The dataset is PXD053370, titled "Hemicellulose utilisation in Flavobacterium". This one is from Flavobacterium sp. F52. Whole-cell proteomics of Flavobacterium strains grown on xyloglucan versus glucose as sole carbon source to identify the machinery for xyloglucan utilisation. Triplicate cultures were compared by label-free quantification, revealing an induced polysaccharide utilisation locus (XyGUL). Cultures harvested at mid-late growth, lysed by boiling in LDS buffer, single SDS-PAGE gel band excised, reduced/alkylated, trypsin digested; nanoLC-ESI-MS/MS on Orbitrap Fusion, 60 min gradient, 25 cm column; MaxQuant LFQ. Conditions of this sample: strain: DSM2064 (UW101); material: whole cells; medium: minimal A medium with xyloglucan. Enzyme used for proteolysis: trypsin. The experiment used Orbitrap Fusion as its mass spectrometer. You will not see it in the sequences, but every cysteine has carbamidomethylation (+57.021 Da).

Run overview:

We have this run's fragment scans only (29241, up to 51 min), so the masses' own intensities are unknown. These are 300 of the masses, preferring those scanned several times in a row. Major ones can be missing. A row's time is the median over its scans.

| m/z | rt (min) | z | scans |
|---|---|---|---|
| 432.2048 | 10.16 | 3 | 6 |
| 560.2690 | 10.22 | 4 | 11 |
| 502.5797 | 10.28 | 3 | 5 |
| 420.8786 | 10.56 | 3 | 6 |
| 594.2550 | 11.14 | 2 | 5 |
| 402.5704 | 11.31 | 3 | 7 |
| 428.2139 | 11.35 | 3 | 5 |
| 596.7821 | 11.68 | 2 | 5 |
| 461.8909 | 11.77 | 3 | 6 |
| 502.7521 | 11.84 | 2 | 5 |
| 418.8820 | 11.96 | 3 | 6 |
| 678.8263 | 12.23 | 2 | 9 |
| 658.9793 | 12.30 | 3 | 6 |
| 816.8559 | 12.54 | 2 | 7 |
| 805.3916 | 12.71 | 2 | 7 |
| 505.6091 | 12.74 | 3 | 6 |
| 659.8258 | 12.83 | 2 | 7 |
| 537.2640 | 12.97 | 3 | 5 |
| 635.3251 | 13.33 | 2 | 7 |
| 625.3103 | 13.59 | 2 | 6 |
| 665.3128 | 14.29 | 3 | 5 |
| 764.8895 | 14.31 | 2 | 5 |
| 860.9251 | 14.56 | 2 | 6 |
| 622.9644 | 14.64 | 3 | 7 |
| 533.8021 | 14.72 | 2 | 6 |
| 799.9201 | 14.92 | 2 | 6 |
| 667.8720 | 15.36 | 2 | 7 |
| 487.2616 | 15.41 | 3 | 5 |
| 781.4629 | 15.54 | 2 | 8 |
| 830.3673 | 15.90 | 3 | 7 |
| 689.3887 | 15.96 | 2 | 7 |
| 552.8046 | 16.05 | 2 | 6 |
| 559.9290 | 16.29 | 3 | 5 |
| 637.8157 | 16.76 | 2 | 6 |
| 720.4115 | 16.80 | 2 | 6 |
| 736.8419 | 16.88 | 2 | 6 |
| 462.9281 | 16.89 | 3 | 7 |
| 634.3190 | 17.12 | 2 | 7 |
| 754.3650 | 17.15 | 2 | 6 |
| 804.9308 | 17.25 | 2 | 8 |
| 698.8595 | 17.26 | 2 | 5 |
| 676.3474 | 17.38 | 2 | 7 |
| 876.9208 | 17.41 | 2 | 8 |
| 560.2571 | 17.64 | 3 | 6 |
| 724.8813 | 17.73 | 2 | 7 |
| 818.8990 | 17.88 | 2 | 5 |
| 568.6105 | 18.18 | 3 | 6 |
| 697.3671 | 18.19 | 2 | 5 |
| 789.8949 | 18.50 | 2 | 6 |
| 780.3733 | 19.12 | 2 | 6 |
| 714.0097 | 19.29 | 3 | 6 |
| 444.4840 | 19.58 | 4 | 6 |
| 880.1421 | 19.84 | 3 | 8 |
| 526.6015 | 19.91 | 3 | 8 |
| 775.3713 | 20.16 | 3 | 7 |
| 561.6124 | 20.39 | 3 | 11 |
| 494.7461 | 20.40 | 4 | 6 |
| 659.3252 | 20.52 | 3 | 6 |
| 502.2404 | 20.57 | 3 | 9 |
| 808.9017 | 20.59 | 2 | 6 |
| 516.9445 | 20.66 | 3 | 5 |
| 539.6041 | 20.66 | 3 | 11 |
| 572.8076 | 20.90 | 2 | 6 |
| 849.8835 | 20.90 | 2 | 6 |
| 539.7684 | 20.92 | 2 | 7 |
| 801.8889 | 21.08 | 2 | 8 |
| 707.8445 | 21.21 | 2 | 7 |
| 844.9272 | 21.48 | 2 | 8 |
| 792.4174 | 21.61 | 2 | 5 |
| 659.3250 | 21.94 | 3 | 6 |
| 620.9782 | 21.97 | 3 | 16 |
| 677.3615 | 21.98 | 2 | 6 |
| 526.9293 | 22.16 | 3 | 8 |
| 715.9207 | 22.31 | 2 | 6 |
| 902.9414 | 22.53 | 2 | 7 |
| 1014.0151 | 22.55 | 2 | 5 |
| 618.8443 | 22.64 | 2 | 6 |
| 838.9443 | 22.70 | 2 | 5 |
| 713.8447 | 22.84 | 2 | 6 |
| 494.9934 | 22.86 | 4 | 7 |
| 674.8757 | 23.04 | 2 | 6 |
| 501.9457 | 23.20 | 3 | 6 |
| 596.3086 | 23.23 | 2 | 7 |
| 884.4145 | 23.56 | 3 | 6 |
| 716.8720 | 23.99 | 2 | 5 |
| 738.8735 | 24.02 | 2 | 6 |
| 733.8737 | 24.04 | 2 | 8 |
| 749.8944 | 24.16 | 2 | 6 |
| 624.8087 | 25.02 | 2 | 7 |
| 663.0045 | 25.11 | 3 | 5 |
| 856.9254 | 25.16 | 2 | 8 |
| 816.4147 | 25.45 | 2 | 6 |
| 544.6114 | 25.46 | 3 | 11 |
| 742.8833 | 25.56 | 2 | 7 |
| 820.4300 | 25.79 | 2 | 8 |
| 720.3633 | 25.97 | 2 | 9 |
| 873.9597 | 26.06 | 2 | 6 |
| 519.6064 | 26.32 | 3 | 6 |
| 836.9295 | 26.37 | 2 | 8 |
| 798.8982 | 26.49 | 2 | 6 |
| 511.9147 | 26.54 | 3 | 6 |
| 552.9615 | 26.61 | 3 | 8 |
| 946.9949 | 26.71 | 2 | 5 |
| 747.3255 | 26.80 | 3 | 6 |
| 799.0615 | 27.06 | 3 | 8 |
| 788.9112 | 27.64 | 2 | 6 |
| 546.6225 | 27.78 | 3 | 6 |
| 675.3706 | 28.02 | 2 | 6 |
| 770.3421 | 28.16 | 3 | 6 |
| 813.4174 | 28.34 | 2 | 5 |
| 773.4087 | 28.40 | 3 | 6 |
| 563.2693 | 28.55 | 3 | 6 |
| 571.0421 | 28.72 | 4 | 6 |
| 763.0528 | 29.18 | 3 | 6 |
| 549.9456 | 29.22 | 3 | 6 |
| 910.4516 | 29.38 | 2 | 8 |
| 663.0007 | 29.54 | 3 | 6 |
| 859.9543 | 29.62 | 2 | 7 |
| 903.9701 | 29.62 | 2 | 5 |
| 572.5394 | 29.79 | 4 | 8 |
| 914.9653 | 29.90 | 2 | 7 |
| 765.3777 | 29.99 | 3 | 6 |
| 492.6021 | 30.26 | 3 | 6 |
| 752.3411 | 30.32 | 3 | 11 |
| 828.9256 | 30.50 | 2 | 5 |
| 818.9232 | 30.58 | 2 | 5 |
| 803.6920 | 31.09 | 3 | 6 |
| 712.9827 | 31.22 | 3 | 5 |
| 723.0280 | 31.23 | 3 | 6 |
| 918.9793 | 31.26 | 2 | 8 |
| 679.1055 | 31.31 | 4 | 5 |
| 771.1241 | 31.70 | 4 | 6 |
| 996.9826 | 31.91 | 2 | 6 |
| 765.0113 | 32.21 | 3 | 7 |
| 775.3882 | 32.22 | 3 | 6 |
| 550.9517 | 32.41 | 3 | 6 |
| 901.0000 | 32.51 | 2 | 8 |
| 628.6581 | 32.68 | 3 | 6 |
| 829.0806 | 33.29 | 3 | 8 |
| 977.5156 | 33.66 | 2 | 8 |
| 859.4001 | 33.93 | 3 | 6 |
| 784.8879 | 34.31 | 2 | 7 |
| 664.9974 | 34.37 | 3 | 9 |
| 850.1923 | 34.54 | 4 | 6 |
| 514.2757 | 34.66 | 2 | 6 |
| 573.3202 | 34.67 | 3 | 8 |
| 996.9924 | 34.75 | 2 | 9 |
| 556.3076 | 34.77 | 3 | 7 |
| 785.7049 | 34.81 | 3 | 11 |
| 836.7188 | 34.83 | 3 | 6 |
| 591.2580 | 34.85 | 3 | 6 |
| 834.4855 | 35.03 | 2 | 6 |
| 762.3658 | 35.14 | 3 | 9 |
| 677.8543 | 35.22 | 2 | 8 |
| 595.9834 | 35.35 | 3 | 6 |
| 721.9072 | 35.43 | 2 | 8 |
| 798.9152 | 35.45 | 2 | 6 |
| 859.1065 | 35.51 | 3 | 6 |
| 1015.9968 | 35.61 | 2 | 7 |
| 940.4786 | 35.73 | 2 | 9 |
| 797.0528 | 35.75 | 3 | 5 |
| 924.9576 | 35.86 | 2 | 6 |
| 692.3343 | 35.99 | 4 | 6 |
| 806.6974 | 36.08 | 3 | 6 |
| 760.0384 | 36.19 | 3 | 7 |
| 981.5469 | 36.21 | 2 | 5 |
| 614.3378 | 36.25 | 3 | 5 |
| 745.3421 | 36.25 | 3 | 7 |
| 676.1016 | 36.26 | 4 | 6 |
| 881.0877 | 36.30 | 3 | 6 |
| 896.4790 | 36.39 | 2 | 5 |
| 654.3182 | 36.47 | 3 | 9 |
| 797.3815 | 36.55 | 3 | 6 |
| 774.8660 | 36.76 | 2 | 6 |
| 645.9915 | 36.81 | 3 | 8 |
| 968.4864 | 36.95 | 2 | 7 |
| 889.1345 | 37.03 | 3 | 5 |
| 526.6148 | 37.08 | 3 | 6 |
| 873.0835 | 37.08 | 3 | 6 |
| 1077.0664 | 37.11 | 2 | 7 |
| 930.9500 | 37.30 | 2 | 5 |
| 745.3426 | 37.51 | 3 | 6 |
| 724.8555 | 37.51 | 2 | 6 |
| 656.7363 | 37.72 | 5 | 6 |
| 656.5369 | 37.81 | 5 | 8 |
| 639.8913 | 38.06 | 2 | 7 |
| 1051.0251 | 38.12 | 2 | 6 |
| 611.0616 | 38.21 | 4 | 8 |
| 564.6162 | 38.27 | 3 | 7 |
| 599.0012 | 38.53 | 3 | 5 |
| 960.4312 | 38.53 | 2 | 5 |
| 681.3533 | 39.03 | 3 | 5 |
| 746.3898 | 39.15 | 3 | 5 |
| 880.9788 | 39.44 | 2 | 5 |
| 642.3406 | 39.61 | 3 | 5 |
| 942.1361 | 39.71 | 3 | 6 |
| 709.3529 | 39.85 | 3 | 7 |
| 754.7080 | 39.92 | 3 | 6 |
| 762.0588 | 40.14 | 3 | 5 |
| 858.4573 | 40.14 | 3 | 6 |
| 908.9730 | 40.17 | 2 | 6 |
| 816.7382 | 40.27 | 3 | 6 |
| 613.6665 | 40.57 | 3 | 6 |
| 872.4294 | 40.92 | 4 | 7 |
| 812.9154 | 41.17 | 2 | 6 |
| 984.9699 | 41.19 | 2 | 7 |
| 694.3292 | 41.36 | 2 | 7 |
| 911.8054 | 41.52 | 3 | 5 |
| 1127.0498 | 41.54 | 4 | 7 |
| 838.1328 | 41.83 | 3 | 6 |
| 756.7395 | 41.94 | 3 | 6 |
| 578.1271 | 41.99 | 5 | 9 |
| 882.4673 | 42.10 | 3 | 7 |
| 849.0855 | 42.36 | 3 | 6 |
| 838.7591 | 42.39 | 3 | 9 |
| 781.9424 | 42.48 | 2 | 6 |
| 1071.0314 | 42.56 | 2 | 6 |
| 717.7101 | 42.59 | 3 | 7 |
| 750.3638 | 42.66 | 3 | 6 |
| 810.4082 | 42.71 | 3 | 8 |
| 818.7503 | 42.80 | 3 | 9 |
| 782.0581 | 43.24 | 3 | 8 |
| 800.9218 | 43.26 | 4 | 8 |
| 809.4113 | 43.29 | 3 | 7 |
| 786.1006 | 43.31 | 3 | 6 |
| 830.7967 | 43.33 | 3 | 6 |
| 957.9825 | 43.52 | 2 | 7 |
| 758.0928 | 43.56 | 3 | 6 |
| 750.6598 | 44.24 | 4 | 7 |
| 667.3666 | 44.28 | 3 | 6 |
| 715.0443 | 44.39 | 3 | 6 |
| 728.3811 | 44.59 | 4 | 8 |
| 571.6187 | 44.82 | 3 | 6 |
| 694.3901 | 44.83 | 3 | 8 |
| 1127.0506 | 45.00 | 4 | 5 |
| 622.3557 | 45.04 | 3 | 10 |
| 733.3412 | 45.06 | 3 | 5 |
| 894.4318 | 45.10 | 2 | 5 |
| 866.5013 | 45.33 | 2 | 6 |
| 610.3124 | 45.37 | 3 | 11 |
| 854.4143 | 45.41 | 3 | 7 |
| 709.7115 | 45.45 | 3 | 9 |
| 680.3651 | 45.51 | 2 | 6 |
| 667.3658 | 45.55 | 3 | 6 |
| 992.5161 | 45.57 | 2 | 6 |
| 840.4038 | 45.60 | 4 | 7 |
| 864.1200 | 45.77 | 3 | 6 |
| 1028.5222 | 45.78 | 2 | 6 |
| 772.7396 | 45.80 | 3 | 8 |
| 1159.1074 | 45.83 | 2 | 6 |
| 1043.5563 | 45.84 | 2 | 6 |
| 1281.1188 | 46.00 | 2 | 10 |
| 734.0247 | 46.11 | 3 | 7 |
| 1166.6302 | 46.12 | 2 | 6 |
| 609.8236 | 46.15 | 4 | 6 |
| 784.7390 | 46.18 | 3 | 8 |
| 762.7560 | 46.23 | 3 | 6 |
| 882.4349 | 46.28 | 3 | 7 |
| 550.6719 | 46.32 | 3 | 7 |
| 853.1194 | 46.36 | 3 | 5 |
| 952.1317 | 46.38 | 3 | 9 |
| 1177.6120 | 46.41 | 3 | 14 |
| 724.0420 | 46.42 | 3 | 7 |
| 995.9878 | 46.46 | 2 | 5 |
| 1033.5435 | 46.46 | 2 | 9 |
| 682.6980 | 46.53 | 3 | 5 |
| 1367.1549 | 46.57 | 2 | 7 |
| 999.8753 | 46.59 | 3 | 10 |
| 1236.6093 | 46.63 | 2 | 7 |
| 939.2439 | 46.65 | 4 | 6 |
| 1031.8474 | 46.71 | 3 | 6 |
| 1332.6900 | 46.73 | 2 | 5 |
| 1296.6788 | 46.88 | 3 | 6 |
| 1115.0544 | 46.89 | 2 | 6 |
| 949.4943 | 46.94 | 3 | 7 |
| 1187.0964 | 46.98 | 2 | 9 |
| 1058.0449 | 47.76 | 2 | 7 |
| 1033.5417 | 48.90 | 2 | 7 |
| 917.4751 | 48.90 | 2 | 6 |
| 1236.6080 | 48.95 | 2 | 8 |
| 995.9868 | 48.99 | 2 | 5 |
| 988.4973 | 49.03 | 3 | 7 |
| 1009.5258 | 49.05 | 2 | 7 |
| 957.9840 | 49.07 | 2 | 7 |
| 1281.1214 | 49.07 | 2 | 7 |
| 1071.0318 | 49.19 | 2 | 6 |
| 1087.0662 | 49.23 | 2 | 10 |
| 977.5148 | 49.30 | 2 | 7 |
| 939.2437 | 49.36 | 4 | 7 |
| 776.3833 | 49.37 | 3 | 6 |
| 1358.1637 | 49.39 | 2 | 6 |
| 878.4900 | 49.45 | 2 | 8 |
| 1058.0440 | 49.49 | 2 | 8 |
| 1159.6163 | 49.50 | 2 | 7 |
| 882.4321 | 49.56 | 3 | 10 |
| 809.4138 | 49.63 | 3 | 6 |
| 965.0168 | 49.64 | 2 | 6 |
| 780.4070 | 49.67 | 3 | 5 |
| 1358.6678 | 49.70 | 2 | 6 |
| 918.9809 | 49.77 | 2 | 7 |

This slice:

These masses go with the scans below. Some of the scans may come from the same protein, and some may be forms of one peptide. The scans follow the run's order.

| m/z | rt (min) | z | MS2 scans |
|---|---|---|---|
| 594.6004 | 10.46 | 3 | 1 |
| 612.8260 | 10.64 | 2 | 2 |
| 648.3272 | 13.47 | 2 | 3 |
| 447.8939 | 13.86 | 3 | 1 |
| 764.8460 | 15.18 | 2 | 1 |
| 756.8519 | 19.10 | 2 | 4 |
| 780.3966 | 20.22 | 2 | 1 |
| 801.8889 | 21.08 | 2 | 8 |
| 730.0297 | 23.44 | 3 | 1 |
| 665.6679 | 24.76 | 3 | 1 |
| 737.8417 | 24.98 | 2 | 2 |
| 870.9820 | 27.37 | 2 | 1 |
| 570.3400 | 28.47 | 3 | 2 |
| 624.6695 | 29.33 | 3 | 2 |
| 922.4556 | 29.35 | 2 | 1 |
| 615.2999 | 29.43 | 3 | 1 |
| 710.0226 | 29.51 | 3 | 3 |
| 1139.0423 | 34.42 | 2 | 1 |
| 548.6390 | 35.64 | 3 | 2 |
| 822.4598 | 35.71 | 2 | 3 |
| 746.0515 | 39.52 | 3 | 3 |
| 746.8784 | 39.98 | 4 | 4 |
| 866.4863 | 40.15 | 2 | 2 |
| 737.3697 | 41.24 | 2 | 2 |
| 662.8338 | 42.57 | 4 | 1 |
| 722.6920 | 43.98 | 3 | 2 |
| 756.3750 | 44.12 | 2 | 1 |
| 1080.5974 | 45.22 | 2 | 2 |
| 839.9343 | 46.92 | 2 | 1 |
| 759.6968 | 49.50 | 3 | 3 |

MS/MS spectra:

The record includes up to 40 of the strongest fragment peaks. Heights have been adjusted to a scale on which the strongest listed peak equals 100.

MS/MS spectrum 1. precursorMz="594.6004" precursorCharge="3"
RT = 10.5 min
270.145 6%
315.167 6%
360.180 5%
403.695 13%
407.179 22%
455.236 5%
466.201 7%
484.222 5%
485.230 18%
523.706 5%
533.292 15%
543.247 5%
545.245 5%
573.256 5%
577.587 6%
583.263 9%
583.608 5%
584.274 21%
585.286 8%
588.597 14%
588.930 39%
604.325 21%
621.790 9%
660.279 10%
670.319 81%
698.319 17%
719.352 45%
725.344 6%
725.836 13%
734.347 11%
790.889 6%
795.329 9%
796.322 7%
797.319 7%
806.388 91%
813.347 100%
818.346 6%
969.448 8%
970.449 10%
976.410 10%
Peptide: RPNSENDYSDAEKEK, firm
Peak annotations:
ion	m/z
b7	813.35
y7	806.39
y6	719.35
precursor-NH3+++	588.93
b7++	407.18
b5	584.27
y5	604.33
y8++	485.23
b6	698.32
y4	533.29
precursor-H2O+++	588.60
y7++	403.70
b8	976.41
b7-H2O	795.33
y8	969.45
b7-NH3	796.32
b14++	818.35
b9-NH3++	523.71
b4	455.24
y6++	360.18

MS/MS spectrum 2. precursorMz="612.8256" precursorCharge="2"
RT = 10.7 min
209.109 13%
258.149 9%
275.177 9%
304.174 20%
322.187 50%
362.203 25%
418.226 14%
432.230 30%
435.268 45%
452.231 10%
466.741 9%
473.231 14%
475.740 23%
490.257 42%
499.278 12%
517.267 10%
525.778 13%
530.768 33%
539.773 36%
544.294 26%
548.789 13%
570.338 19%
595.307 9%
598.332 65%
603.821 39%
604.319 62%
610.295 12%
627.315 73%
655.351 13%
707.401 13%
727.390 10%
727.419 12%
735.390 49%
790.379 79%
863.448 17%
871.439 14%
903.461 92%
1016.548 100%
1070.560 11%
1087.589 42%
Peptide: HAILYHQSQK, firm
Peak annotations:
ion	m/z
y8	1016.55
y7	903.46
y6	790.38
y5	627.32
b5	598.33
precursor-NH3++	604.32
b3	322.19
b6	735.39
b4	435.27
y9	1087.59
y4	490.26
precursor-H2O++	603.82
b9++	539.77
b9-H2O++	530.77
b7++	432.23
y9++	544.29
y3	362.20
b8++	475.74
b3-H2O	304.17
a5	570.34
b7	863.45
y4-NH3	473.23
y5-NH3	610.30
y9-NH3	1070.56
y7++	452.23
b8-H2O++	466.74
y2-NH3	258.15

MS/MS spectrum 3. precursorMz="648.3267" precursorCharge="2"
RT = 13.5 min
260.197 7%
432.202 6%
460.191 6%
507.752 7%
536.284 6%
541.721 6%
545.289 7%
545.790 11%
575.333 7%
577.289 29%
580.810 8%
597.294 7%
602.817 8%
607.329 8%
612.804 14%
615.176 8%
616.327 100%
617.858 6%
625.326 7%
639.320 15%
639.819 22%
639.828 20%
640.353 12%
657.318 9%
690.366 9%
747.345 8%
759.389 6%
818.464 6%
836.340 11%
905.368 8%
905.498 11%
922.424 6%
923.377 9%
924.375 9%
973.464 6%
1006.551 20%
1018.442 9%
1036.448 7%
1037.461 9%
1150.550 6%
Peptide: AAM(ox)TSKDDSILK, firm
Peak annotations:
ion	m/z
precursor-CH4SO++	616.33
y10++	577.29
precursor-NH3++	639.82
y9	1006.55
precursor-H2O++	639.32
y11++	612.80
y8	905.50
b8	836.34
y6	690.37
b7-CH4SO	657.32
b10-H2O	1018.44
b9 13C	924.38
b9	923.38
y11-CH4SO++	580.81
b9-H2O	905.37
y10-CH4SO++	545.29
y5	575.33
b10	1036.45
y2	260.20
b5-H2O	460.19
y7	818.46

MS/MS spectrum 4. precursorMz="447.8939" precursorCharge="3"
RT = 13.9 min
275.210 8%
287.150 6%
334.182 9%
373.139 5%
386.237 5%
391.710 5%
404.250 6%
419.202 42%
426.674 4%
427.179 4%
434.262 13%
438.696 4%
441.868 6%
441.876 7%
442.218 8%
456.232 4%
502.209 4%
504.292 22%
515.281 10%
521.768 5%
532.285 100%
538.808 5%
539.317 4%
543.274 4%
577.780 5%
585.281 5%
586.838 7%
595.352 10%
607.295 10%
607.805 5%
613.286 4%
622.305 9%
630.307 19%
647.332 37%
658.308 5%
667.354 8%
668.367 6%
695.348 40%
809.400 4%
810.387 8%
Peptide: FRDLYNEEKK, good
Peak annotations:
ion	m/z
b4	532.29
b3	419.20
b5	695.35
y5	647.33
a4	504.29
y5-NH3	630.31
y4-H2O	515.28
y6	810.39
y2	275.21
a5	667.35
precursor-NH3+++	442.22
b2-NH3	287.15
y3	404.25
y3-H2O	386.24
b6	809.40

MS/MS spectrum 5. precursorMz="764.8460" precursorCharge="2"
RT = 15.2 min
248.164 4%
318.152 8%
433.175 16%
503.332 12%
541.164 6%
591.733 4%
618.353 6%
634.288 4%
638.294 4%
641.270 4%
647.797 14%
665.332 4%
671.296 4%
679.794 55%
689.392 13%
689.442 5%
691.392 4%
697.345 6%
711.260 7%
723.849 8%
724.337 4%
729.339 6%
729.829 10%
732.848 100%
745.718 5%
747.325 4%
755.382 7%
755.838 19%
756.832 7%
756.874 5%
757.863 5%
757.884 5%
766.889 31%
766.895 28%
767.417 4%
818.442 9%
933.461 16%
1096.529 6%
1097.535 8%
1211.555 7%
Peptide: AVM(ox)DYDEADRVTK, firm
Peak annotations:
ion	m/z
precursor-CH4SO++	732.85
y11++	679.79
precursor-H2O++	755.84
b4	433.18
y8	933.46
y11-CH4SO++	647.80
y6	689.39
y4	503.33
y7	818.44
b3	318.15
y9 13C	1097.54
y10	1211.56
b6	711.26
y5	618.35
y9	1096.53
y12++	729.34
b11++	641.27
y2	248.16
b10++	591.73
y11-NH3++	671.30

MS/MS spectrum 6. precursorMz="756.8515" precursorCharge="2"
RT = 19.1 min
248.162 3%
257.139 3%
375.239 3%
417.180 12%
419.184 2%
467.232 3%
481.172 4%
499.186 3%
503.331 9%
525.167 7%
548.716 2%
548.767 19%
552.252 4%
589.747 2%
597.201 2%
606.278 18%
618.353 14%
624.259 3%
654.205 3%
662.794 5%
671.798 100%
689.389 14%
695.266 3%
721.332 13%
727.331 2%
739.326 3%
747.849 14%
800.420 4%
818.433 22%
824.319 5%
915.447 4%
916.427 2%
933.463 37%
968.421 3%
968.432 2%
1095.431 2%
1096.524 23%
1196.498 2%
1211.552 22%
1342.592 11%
Against scan 5, this peptide measures about 15.99 Da lighter. Recurring here: that scan's y2, y4, y5, y6, y7, y8, y9 and y10. Moved by the same mass, divided by the ion's charge: scan 5's b4 to 417.18, b6 to 695.27, y11++ to 671.80, y12++ to 721.33.
Peptide: AVMDYDEADRVTK, firm
Peak annotations:
ion	m/z
y11++	671.80
y8	933.46
y9	1096.52
y7	818.43
y10	1211.55
y9++	548.77
y10++	606.28
y5	618.35
y6	689.39
precursor-H2O++	747.85
y12++	721.33
b4	417.18
y11	1342.59
y4	503.33
int(MDYD)	525.17
b7	824.32
y11-H2O++	662.79
y7-H2O	800.42
y8-H2O	915.45
b6	695.27
y8++	467.23
y2	248.16
y8-NH3	916.43

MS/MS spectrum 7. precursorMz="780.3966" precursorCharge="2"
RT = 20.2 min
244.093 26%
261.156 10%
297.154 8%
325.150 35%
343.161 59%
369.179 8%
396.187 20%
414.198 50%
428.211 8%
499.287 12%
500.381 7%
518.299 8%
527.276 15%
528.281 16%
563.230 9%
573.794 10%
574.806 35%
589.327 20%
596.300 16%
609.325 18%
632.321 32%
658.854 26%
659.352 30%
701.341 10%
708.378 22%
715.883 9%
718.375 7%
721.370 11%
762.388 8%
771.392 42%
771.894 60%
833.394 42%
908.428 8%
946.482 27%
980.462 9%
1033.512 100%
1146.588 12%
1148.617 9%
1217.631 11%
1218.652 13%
Peptide: ENVALSIDEAKENK, firm
Peak annotations:
ion	m/z
y9	1033.51
precursor-NH3++	771.89
b3	343.16
b4	414.20
precursor-H2O++	771.39
y7	833.39
b3-H2O	325.15
y12++ 13C	659.35
y8	946.48
y12++	658.85
b2	244.09
y5	589.33
b4-H2O	396.19
y11++	609.33
b6-H2O	596.30
b5	527.28
a5	499.29
y10	1146.59
y11	1217.63
y2	261.16
y10++	573.79
y6-NH3	701.34
y13++	715.88
y4	518.30
y6	718.38

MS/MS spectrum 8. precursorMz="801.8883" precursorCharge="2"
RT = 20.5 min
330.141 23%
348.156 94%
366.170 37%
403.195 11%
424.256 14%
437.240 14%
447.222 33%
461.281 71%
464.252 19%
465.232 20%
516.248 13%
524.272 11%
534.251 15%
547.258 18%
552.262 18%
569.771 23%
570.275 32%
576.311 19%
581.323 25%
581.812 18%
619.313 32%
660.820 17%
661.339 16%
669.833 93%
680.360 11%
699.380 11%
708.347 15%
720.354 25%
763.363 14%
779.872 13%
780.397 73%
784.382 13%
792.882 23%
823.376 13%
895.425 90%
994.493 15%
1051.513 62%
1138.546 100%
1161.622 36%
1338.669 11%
Peptide: YTTVSGVDGFDGTRK, firm
From: Ferredoxin--NADP reductase (NU08_1107, A0A444W374, Flavobacterium anhuiense)
Peak annotations:
ion	m/z
y11	1138.55
b3-H2O	348.16
y13++	669.83
y8	895.43
y7	780.40
y4	461.28
y10	1051.51
b3	366.17
b4-H2O	447.22
y11++ 13C	570.28
y12++	619.31
y14++	720.35
y11++	569.77
precursor-H2O++	792.88
b4	465.23
y5	576.31
b5	552.26
y13-H2O++	660.82
b7	708.35
y9	994.49
b5-H2O	534.25
y7-NH3	763.36
a4	437.24
b8	823.38
a5	524.27
a7	680.36
y13	1338.67

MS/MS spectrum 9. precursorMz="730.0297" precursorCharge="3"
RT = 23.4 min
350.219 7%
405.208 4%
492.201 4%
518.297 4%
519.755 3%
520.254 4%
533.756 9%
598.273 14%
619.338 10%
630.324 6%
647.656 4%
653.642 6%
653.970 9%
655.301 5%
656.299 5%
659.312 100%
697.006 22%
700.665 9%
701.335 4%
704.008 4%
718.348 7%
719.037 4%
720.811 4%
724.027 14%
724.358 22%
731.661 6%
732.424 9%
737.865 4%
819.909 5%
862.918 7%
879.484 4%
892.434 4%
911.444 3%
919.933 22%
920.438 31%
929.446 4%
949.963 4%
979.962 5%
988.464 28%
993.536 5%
Peptide: VIHNSYNTHENFITLNSGK, firm
Peak annotations:
ion	m/z
y17+++	659.31
y16++ 13C	920.44
y17++	988.46
y16++	919.93
precursor-NH3+++	724.36
y18+++	697.01
b10++	598.27
precursor-H2O+++	724.03
y6	619.34
b9++	533.76
y7	732.42
y15++	862.92
b3	350.22
y11++	630.32
y9	993.54
b11++	655.30
y17-NH3++	979.96
y8	879.48
y4	405.21
y5	518.30
b15++	892.43
b8	929.45
y13++	737.87
b8-H2O	911.44

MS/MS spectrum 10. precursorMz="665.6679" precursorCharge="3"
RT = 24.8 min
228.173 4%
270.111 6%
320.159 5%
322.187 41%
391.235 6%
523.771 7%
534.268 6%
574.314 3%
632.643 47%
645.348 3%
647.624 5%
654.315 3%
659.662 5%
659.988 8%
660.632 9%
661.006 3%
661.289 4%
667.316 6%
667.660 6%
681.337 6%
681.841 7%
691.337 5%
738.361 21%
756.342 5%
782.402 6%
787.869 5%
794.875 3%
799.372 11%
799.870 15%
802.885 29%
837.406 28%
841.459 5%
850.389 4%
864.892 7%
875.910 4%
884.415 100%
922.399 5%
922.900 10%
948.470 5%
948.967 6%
Peptide: VKYENTVDNERIPDFR, firm
Peak annotations:
ion	m/z
y14++	884.42
y15+++	632.64
y2	322.19
y13++	802.89
b14++	837.41
y12++	738.36
precursor-NH3+++	659.99
y11++ 13C	681.84
y8++	523.77
b3	391.24
y11++	681.34
y15++ 13C	948.97
y4	534.27
y15++	948.47
precursor-H2O+++	659.66
b2	228.17
y14-NH3++	875.91

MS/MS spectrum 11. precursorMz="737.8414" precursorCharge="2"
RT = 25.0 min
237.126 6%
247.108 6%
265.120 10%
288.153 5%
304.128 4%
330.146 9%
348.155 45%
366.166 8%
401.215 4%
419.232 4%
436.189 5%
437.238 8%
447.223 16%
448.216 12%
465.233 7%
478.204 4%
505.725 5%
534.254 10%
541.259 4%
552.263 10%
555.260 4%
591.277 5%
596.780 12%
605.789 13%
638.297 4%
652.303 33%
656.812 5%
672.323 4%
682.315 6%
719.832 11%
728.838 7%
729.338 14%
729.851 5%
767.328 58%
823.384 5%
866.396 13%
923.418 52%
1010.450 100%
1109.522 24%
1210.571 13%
Compared with scan 8, this peptide measures about 128.09 Da lighter. Recurring here: scan 8's b3, b4, b5 and b8. Moved by the same mass: scan 8's y5 to 448.22 (y4 here), y7 to 652.30 (y6 here), y8 to 767.33 (y7 here), y9 to 866.40 (y8 here), y10 to 923.42 (y9 here).
Peptide: YTTVSGVDGFDGTR, firm
From: Ferredoxin--NADP reductase (NU08_1107, A0A444W374, Flavobacterium anhuiense)
Peak annotations:
ion	m/z
y10	1010.45
y7	767.33
y9	923.42
b3-H2O	348.16
y6	652.30
y11	1109.52
b4-H2O	447.22
precursor-NH3++	729.34
y12	1210.57
y12++	605.79
y8	866.40
y4	448.22
y12-H2O++	596.78
b5-H2O	534.25
b5	552.26
b2	265.12
b3	366.17
a4	437.24
precursor-H2O++	728.84
b4	465.23
b2-H2O	247.11
a2	237.13
b8	823.38
y10++	505.73
int(TVS)	288.15
b6-H2O	591.28
y11++	555.26

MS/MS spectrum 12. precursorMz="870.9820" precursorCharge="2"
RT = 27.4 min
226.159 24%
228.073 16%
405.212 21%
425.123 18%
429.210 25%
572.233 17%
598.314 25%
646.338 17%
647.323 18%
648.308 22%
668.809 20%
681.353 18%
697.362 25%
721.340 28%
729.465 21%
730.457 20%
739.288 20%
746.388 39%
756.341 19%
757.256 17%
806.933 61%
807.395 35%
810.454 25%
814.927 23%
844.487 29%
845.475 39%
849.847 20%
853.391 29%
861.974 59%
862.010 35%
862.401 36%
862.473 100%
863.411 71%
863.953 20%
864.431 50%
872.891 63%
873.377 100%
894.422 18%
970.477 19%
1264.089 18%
Peptide: KPNTQQLSDLTIQVR, good
From: Transketolase domain protein (NU08_3298, A0A444VWA3, Flavobacterium anhuiense)
Peak annotations:
ion	m/z
precursor-NH3++	862.47
y14++	806.93
precursor-H2O++	861.97
y7	844.49
b6	697.36
b7	810.45
b2	226.16
y6	729.47

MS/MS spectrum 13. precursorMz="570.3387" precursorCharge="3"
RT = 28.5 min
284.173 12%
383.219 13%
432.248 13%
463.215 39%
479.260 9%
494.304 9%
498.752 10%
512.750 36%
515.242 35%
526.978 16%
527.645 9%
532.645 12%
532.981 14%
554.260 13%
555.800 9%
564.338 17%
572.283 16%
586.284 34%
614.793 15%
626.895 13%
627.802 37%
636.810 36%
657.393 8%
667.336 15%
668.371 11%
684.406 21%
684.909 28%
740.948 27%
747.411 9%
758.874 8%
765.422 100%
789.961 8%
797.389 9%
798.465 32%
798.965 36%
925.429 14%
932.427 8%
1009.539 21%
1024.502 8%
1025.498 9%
Peptide: IDIDKRPTIFIIHK, good
Peak annotations:
ion	m/z
y13++ 13C	798.97
y13++	798.47
y11++ 13C	684.91
y12++	740.95
y11++	684.41
precursor-H2O+++	564.34
y13+++ 13C	532.98
y10++	626.90
y2	284.17
y13+++	532.65
y12+++	494.30
y5	657.39
y13-NH3++	789.96
Likely interfering peptide: AAHHHIEEVFTPFPVHGLDK (4+, m/z 571.04): b6 667.34, y6 668.37, y7 765.42, y9 1009.54

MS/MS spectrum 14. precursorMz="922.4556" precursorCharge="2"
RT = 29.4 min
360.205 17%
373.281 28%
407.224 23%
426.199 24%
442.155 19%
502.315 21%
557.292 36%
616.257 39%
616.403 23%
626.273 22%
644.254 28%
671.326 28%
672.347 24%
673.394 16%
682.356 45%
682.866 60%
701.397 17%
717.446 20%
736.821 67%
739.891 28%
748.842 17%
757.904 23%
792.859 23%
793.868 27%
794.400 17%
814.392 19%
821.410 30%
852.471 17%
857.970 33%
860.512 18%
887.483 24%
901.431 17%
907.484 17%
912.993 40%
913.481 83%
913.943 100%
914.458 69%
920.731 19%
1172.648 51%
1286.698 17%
Peptide: TTYDYLAENRDELIK, firm
Peak annotations:
ion	m/z
precursor-NH3++	913.94
y11++	682.36
a5	616.26
y13++	821.41
y3	373.28
b5	644.25
y12++	739.89
y7	887.48
b13++	792.86
y4	502.32

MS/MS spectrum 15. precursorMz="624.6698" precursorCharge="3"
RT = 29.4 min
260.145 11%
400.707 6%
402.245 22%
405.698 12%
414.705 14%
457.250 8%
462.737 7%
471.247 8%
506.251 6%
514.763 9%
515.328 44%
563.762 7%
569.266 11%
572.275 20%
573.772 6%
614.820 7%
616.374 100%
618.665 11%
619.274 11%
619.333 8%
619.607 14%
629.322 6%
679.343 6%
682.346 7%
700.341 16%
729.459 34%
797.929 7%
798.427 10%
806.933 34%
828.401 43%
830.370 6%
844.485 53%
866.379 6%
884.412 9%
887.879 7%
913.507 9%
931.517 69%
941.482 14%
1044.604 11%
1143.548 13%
Compared with scan 12, this peptide measures about 131.04 Da heavier. Recurring here: scan 12's y6, y7 and y14++. Shifted by that mass: scan 12's b6 to 828.40 (b7 here), b7 to 941.48 (b8 here).
Peptide: MKPNTQQLSDLTIQVR, firm
From: Transketolase domain protein (NU08_3298, A0A444VWA3, Flavobacterium anhuiense)
Peak annotations:
ion	m/z
y5	616.37
y8	931.52
y7	844.49
y4	515.33
b7	828.40
y6	729.46
y14++	806.93
y3	402.25
b10++	572.28
b6	700.34
b7++	414.71
b8	941.48
b10	1143.55
b7-H2O++	405.70
b2	260.15
int(PNTQQ)	569.27
y9	1044.60
precursor-H2O+++	618.67
y14-NH3++	798.43
y8-H2O	913.51
b9++	514.76
b10-NH3++	563.76
y14-H2O++	797.93
int(PNTQQL)	682.35
b8-NH3++	462.74
b9-NH3++	506.25
b12++	679.34

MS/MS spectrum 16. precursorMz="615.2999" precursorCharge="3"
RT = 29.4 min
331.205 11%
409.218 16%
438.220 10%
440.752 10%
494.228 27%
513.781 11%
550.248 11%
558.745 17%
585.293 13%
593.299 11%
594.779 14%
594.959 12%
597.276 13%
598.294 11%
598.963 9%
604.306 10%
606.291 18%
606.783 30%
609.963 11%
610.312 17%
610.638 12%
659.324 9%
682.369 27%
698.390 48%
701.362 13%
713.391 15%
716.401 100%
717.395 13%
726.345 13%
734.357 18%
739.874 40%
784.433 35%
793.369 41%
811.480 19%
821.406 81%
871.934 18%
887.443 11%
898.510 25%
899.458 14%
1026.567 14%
Same neutral mass as scan 14, at another charge and at about the same time. The peaks in common include scan 14's y11++, y12++ and y13++.
Peptide: TTYDYLAENRDELIK, good
Peak annotations:
ion	m/z
y13++	821.41
y12++	739.87
y11++	682.37
y14++	871.93

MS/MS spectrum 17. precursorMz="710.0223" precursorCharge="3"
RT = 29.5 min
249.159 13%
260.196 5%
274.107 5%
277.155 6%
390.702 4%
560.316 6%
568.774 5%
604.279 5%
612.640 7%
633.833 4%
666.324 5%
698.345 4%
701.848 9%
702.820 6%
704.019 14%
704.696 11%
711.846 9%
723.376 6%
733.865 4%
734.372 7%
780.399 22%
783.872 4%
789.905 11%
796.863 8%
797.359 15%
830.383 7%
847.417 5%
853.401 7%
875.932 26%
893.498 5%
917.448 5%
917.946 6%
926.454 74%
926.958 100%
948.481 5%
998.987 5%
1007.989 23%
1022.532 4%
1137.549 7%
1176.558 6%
Peptide: LYTGDLAEKDELGYYHIK, firm
Peak annotations:
ion	m/z
y16++ 13C	926.96
y16++	926.45
y15++	875.93
y17++	1007.99
y6	780.40
precursor-H2O+++	704.02
a2	249.16
y13++	789.91
y9	1137.55
b7	734.37
y4	560.32
y16-NH3++	917.95
y5	723.38
b2	277.16
b12-NH3++	666.32
y17-H2O++	998.99
y14++	847.42
y16-H2O++	917.45
y2	260.20
y7	893.50
y6++	390.70
y8	1022.53

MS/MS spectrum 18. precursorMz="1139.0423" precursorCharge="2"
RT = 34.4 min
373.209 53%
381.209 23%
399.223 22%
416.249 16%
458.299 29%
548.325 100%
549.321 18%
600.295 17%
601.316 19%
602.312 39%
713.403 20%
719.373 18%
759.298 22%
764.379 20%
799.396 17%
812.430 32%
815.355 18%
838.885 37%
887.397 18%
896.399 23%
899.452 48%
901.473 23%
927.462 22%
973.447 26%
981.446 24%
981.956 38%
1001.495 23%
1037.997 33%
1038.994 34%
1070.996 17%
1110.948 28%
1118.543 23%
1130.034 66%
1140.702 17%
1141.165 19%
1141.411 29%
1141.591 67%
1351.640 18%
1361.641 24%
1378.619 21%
Peptide: TTLGLDYYAGEGHSYTPIYR, firm
Peak annotations:
ion	m/z
y4	548.33
precursor-H2O++	1130.03
b4	373.21
y7	899.45
y17++ 13C	981.96
y14++	838.89
y18++	1038.00
y6	812.43
y17++	981.45
y15++	896.40
int(LGLD)	399.22
b8	927.46
b13	1378.62
b7	764.38
b6	601.32
y15-H2O++	887.40

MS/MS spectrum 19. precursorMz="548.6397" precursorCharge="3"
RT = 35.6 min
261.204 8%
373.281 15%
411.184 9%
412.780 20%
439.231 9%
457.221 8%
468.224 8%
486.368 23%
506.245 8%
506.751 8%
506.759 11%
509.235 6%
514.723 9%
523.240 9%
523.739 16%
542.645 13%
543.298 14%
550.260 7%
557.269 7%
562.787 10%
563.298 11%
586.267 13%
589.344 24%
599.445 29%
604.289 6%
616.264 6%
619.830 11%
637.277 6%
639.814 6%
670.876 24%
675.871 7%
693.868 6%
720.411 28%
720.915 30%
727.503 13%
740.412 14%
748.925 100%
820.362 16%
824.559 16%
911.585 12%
Peptide: FGVYHESPQLILIK, firm
From: Bacillithiol system protein YtxJ (SAMN02927916_2472, A0ABY0LRH1, Flavobacterium anhuiense)
Peak annotations:
ion	m/z
y13++	748.93
y12++ 13C	720.92
y5	599.45
y12++	720.41
y10++	589.34
y11++	670.88
y4	486.37
y7++	412.78
b7	820.36
y7	824.56
y3	373.28
b13-H2O++	740.41
precursor-H2O+++	542.65
y6	727.50
b5-H2O	586.27
y8	911.59
b9++	523.24
b9-NH3++	514.72
int(GVYH)	457.22
b5	604.29

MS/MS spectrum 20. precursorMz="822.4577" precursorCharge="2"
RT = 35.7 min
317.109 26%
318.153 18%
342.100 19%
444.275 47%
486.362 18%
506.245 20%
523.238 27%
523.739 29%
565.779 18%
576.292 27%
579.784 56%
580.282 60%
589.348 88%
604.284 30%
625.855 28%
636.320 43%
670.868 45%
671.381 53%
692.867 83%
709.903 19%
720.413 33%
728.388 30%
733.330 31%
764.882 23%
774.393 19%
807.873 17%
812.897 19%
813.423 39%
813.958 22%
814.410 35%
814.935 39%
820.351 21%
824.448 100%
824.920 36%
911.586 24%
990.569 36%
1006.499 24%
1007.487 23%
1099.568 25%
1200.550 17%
The same neutral mass as scan 19, in a different charge state and at about the same time. Shared peaks include that scan's b5, b7, b9++, y4, y8, y10++ and y12++.
Peptide: FGVYHESPQLILIK, firm
From: Bacillithiol system protein YtxJ (SAMN02927916_2472, A0ABY0LRH1, Flavobacterium anhuiense)
Peak annotations:
ion	m/z
y10++	589.35
b12++	692.87
b10++ 13C	580.28
b10++	579.78
b11++	636.32
y12++	720.41
b6	733.33
b5	604.28
b9++ 13C	523.74
b9++	523.24
a5	576.29
y8	911.59
b7	820.35
y4	486.36

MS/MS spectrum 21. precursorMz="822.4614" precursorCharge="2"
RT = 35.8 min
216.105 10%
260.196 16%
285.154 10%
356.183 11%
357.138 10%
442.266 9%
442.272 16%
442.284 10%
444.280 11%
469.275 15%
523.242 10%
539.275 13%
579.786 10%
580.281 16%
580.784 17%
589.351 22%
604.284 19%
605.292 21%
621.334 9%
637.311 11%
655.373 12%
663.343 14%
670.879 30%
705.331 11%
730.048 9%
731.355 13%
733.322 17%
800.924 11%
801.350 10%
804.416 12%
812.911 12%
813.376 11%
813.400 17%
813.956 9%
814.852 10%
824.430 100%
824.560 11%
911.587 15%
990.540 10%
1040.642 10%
The same precursor as scan 20 and at about the same time. Shared peaks include that scan's b5, b6, b9++, b10++, y8 and y10++.
Peptide: FGVYHESPQLILIK, firm
From: Bacillithiol system protein YtxJ (SAMN02927916_2472, A0ABY0LRH1, Flavobacterium anhuiense)
Peak annotations:
ion	m/z
y11++	670.88
y10++	589.35
b5	604.28
b6	733.32
y2	260.20
y8	911.59
y7	824.56
a6	705.33
b9++	523.24
y9	1040.64
b10++	579.79
precursor-NH3++	813.96

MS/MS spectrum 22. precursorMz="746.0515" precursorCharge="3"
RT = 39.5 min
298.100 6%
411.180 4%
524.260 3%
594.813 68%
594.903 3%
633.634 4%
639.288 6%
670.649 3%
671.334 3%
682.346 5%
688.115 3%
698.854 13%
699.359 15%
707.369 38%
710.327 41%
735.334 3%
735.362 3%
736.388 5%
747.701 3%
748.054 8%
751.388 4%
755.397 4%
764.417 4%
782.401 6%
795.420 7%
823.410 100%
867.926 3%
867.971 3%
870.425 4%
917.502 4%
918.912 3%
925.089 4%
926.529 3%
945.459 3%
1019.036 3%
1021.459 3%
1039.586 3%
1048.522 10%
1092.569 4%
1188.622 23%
Peptide: CHILDALPQPGGQLSELYPK, good
From: Ferredoxin--NADP reductase (NU08_1107, A0A444W374, Flavobacterium anhuiense)
Peak annotations:
ion	m/z
b7	823.41
y11++	594.81
b6	710.33
y13++	707.37
y11	1188.62
y13-NH3++ 13C	699.36
y13-NH3++	698.85
b9	1048.52
a7	795.42
b5	639.29
b2	298.10
y6	736.39
b3	411.18
y14-NH3++	755.40
b4	524.26

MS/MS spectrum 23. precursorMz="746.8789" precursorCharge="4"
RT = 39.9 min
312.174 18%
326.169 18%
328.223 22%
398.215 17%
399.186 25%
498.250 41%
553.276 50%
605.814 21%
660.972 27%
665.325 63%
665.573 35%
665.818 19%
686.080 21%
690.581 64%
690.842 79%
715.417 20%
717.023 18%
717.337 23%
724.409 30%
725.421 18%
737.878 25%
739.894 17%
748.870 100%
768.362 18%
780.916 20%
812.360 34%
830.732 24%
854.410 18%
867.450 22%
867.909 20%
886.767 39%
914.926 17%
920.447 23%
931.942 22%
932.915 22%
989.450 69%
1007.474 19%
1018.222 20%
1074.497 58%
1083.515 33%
Peptide: LITPAEVIGIN(deam)GAEHVESLDIEENGAHR, good
From: Ferredoxin--NADP reductase (NU08_1107, A0A444W374, Flavobacterium anhuiense)
Peak annotations:
ion	m/z
y18++	989.45
y20++	1074.50
y7	812.36
b3	328.22
y17++	931.94
y15++	867.91
y2	312.17

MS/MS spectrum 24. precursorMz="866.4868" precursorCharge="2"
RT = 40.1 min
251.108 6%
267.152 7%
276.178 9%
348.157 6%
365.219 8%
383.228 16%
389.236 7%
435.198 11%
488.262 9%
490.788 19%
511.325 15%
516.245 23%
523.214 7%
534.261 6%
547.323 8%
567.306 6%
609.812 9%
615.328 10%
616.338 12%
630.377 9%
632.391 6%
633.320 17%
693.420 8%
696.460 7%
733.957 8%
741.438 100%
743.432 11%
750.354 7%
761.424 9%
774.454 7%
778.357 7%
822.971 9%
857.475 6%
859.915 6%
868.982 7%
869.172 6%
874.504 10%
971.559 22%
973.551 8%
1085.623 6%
Peptide: SYPSVVKPMLQLIEK, firm
Peak annotations:
ion	m/z
y13++	741.44
b5-H2O	516.25
y8	971.56
b6	633.32
int(PSVV)	383.23
int(PSVVK)	511.33
y7	874.50
y14++	822.97
y5	630.38
b7	761.42
y3	389.24
b3	348.16
b5	534.26
precursor-H2O++	857.48

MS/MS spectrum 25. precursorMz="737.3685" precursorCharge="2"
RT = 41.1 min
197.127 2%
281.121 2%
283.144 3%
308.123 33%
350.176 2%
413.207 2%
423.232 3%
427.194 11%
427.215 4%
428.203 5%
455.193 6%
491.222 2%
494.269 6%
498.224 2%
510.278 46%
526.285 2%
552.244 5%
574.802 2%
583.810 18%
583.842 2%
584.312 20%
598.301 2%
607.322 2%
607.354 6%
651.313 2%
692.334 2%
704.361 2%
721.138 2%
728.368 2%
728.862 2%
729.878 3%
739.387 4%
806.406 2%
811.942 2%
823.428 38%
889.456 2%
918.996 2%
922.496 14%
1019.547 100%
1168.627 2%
Peptide: SGYFPVSELATFR, firm
From: Transketolase domain protein (NU08_3298, A0A444VWA3, Flavobacterium anhuiense)
Peak annotations:
ion	m/z
y9	1019.55
y9++	510.28
y7	823.43
b3	308.12
y10++ 13C	584.31
y10++	583.81
y8	922.50
a4	427.19
b4	455.19
y5	607.35
y4	494.27
b5	552.24
y3	423.23
int(PVSEL)	526.29
y10-H2O++	574.80
y7-NH3	806.41
precursor-NH3++	728.86
int(PV)	197.13
b6	651.31
precursor-H2O++	728.37

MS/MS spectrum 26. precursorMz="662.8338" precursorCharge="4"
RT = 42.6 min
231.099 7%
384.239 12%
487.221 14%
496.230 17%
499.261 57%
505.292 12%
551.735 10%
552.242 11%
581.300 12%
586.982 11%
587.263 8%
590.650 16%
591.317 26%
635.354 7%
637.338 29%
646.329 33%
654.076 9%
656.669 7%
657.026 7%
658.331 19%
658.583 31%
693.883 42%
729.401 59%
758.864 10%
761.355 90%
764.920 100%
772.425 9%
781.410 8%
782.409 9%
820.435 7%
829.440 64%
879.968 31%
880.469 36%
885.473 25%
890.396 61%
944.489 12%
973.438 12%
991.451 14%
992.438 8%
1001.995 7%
Peptide: RNIDFDETEAAILEHIFEETKK, firm
Peak annotations:
ion	m/z
y13++	764.92
b6	761.36
y14++	829.44
b7	890.40
y12++	729.40
b4	499.26
y11++	693.88
y15++ 13C	880.47
b5	646.33
precursor-NH3++++	658.58
y15++	879.97
y10++	637.34
precursor-H2O++++	658.33
b8++	496.23
b8	991.45
b8-H2O++	487.22
y16++	944.49
b8-H2O	973.44
b3	384.24
y4	505.29
y15+++	586.98
b9-NH3++	552.24
b9-H2O++	551.74
y6	781.41
b10-H2O++	587.26
y14-H2O++	820.44
y17++	1002.00
int(ET)	231.10

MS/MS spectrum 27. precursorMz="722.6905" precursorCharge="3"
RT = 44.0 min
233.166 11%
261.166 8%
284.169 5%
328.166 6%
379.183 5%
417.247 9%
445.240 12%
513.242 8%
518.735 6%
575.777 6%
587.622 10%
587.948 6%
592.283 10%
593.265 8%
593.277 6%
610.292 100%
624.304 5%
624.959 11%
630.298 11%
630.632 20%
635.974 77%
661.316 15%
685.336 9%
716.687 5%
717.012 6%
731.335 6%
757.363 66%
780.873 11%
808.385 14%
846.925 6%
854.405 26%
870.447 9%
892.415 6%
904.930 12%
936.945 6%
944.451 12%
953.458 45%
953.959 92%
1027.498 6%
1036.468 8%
Peptide: LFPTFVTDFNNLFPNDHK, firm
Peak annotations:
ion	m/z
y5	610.29
y16++ 13C	953.96
y16+++	635.97
y6	757.36
y16++	953.46
y14++	854.41
int(PTFVTD)	661.32
y15++	904.93
y16-H2O++	944.45
int(PTFV)	445.24
a2	233.17
y13++	780.87
y5-H2O	592.28
y7	870.45
y5-NH3	593.27
y4	513.24
precursor-NH3+++	717.01
y12++	731.34
y6++	379.18
y2	284.17
precursor-H2O+++	716.69

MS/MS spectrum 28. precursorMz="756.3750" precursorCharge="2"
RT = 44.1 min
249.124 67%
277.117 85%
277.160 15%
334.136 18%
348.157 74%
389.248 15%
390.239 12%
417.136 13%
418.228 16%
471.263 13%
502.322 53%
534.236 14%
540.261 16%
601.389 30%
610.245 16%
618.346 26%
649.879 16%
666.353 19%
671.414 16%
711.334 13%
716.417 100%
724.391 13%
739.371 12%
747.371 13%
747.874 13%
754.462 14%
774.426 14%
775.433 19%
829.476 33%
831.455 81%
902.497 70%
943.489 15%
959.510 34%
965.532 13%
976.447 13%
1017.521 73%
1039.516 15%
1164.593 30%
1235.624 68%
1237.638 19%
Peptide: FEAFDWDVLEIK, good; else FEAFDWDVIEIK, speculative
Leucine and isoleucine cannot be told apart here.
From: Transketolase domain protein (NU08_3298, A0A444VWA3, Flavobacterium anhuiense)
Peak annotations (best match):
ion	m/z
y6	716.42
b2	277.12
b3	348.16
y8	1017.52
y7	902.50
y10	1235.62
a2	249.12
y4	502.32
y5	601.39
y9	1164.59
int(AFD)	334.14
b5	610.25
precursor-H2O++ 13C	747.87
int(DWD)	417.14
precursor-H2O++	747.37

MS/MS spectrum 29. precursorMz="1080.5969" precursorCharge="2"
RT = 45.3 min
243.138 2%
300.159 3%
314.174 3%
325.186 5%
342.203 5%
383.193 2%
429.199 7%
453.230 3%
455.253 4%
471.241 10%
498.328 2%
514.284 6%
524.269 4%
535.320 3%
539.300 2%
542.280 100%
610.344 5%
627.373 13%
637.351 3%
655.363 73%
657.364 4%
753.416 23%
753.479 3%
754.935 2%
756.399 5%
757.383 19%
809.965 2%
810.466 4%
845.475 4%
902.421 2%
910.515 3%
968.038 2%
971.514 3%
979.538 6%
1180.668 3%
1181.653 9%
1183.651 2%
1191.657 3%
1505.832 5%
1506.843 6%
Peptide: DLIEAIPNLPITLPAN(deam)ELGR, fair
Peak annotations:
ion	m/z
b5	542.28
b6	655.36
y14++	753.42
y7	757.38
a6	627.37
b4	471.24
y11	1181.65
int(AN(deam)EL)	429.20
a5	514.28
b9	979.54
y14 13C	1506.84
int(IPN)	325.19
y14	1505.83
b3	342.20
y16++	845.48
b5-H2O	524.27
y9	971.51
b6-H2O	637.35
int(PNLPI)	535.32
b4-H2O	453.23
y15++	809.97

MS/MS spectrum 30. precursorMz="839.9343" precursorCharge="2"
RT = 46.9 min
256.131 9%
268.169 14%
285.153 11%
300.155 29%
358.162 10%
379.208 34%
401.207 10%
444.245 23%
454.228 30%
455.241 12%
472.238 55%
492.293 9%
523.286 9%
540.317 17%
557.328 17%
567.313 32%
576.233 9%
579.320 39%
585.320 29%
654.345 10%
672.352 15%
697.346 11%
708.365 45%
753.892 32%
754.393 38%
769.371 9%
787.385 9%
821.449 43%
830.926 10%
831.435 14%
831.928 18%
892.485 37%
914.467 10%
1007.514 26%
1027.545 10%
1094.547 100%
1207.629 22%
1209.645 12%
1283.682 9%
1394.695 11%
Peptide: ATLGEISDALESIFGR, firm
From: methylmalonyl-CoA mutase (mutB, A0A2N9PBR8, Flavobacterium columnare)
Peak annotations:
ion	m/z
y10	1094.55
b5	472.24
y6	708.37
y7	821.45
y5	579.32
y14++ 13C	754.39
y8	892.49
y3	379.21
y14++	753.89
b6-H2O	567.31
b5-H2O	454.23
b6	585.32
int(LGE)	300.16
y9	1007.51
a5	444.25
y11	1207.63
a6	557.33
b7	672.35
b3-H2O	268.17
y13++	697.35
precursor-H2O++	830.93
b7-H2O	654.35
y4	492.29
b8-H2O	769.37
b8	787.39

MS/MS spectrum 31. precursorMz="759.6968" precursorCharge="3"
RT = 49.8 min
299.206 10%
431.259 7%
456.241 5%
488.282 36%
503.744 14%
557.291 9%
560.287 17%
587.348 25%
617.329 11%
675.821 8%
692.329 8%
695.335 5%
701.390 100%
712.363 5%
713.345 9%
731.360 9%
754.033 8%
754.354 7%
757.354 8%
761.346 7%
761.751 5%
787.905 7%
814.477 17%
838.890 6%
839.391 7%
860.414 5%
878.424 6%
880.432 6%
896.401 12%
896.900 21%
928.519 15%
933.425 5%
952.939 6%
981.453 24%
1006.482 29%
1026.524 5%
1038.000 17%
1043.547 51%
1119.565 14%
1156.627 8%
Same neutral mass as scan 18, at another charge, but 15 min later. Recurring here: that scan's y14++, y15++, y17++ and y18++.
Peptide: TTLGLDYYAGEGHSYTPIYR, good
Peak annotations:
ion	m/z
y17++	981.45
y15++ 13C	896.90
y18++	1038.00
y15++	896.40
y18+++	692.33
y12++	675.82
y13++	757.35
precursor-NH3+++	754.03
y14++ 13C	839.39
y16++	952.94
y14++	838.89
Likely interfering peptide: VAGVTESSFQLIDNINVGGQVK (3+, m/z 759.07): y4 431.26, y5 488.28, b6 557.29, y6 587.35, y7 701.39, b8 731.36, y8 814.48, b9 878.42, y9 928.52, b10 1006.48, y10 1043.55, b11 1119.57, y11 1156.63

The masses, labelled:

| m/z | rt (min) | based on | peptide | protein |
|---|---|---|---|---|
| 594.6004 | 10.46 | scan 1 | RPNSENDYSDAEKEK | - |
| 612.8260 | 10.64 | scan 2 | HAILYHQSQK | - |
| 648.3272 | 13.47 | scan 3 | AAM(ox)TSKDDSILK | - |
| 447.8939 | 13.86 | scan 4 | FRDLYNEEKK | - |
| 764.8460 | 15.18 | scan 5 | AVM(ox)DYDEADRVTK | - |
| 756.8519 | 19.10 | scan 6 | AVMDYDEADRVTK | - |
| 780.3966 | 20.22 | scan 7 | ENVALSIDEAKENK | - |
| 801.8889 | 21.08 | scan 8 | YTTVSGVDGFDGTRK | Ferredoxin--NADP reductase (A0A444W374) |
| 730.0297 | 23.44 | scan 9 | VIHNSYNTHENFITLNSGK | - |
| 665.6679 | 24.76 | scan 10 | VKYENTVDNERIPDFR | - |
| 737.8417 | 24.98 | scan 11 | YTTVSGVDGFDGTR | Ferredoxin--NADP reductase (A0A444W374) |
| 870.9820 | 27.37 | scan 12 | KPNTQQLSDLTIQVR | Transketolase domain protein (A0A444VWA3) |
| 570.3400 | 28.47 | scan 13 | IDIDKRPTIFIIHK | - |
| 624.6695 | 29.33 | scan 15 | MKPNTQQLSDLTIQVR | Transketolase domain protein (A0A444VWA3) |
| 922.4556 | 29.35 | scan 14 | TTYDYLAENRDELIK | - |
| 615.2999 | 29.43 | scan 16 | TTYDYLAENRDELIK | - |
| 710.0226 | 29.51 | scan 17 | LYTGDLAEKDELGYYHIK | - |
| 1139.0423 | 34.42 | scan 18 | TTLGLDYYAGEGHSYTPIYR | - |
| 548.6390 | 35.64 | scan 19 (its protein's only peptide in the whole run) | FGVYHESPQLILIK | Bacillithiol system protein YtxJ (A0ABY0LRH1) (rests on one peptide) |
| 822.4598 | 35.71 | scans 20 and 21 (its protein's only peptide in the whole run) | FGVYHESPQLILIK | Bacillithiol system protein YtxJ (A0ABY0LRH1) (rests on one peptide) |
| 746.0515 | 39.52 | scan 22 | CHILDALPQPGGQLSELYPK | Ferredoxin--NADP reductase (A0A444W374) |
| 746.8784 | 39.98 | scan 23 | LITPAEVIGIN(deam)GAEHVESLDIEENGAHR | Ferredoxin--NADP reductase (A0A444W374) |
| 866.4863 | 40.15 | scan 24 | SYPSVVKPMLQLIEK | - |
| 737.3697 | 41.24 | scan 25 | SGYFPVSELATFR | Transketolase domain protein (A0A444VWA3) |
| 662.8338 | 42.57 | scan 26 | RNIDFDETEAAILEHIFEETKK | - |
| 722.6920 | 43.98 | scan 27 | LFPTFVTDFNNLFPNDHK | - |
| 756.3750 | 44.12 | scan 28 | FEAFDWDVLEIK | Transketolase domain protein (A0A444VWA3) |
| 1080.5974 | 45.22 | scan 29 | DLIEAIPNLPITLPAN(deam)ELGR (uncertain) | - |
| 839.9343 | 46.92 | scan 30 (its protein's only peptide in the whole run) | ATLGEISDALESIFGR | mutB (rests on one peptide) |
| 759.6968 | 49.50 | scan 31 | TTLGLDYYAGEGHSYTPIYR | - |

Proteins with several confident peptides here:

- Scans 8, 11, 22 and 23: 4 peptides of Ferredoxin--NADP reductase (NU08_1107, A0A444W374, Flavobacterium anhuiense). These scans cover residues 29-48, 207-234 and 325-339 of its 350 residues.
- Scans 12, 15, 25 and 28: 4 peptides of Transketolase domain protein (NU08_3298, A0A444VWA3, Flavobacterium anhuiense). These scans cover residues 1-16, 83-95 and 201-212 of its 283 residues.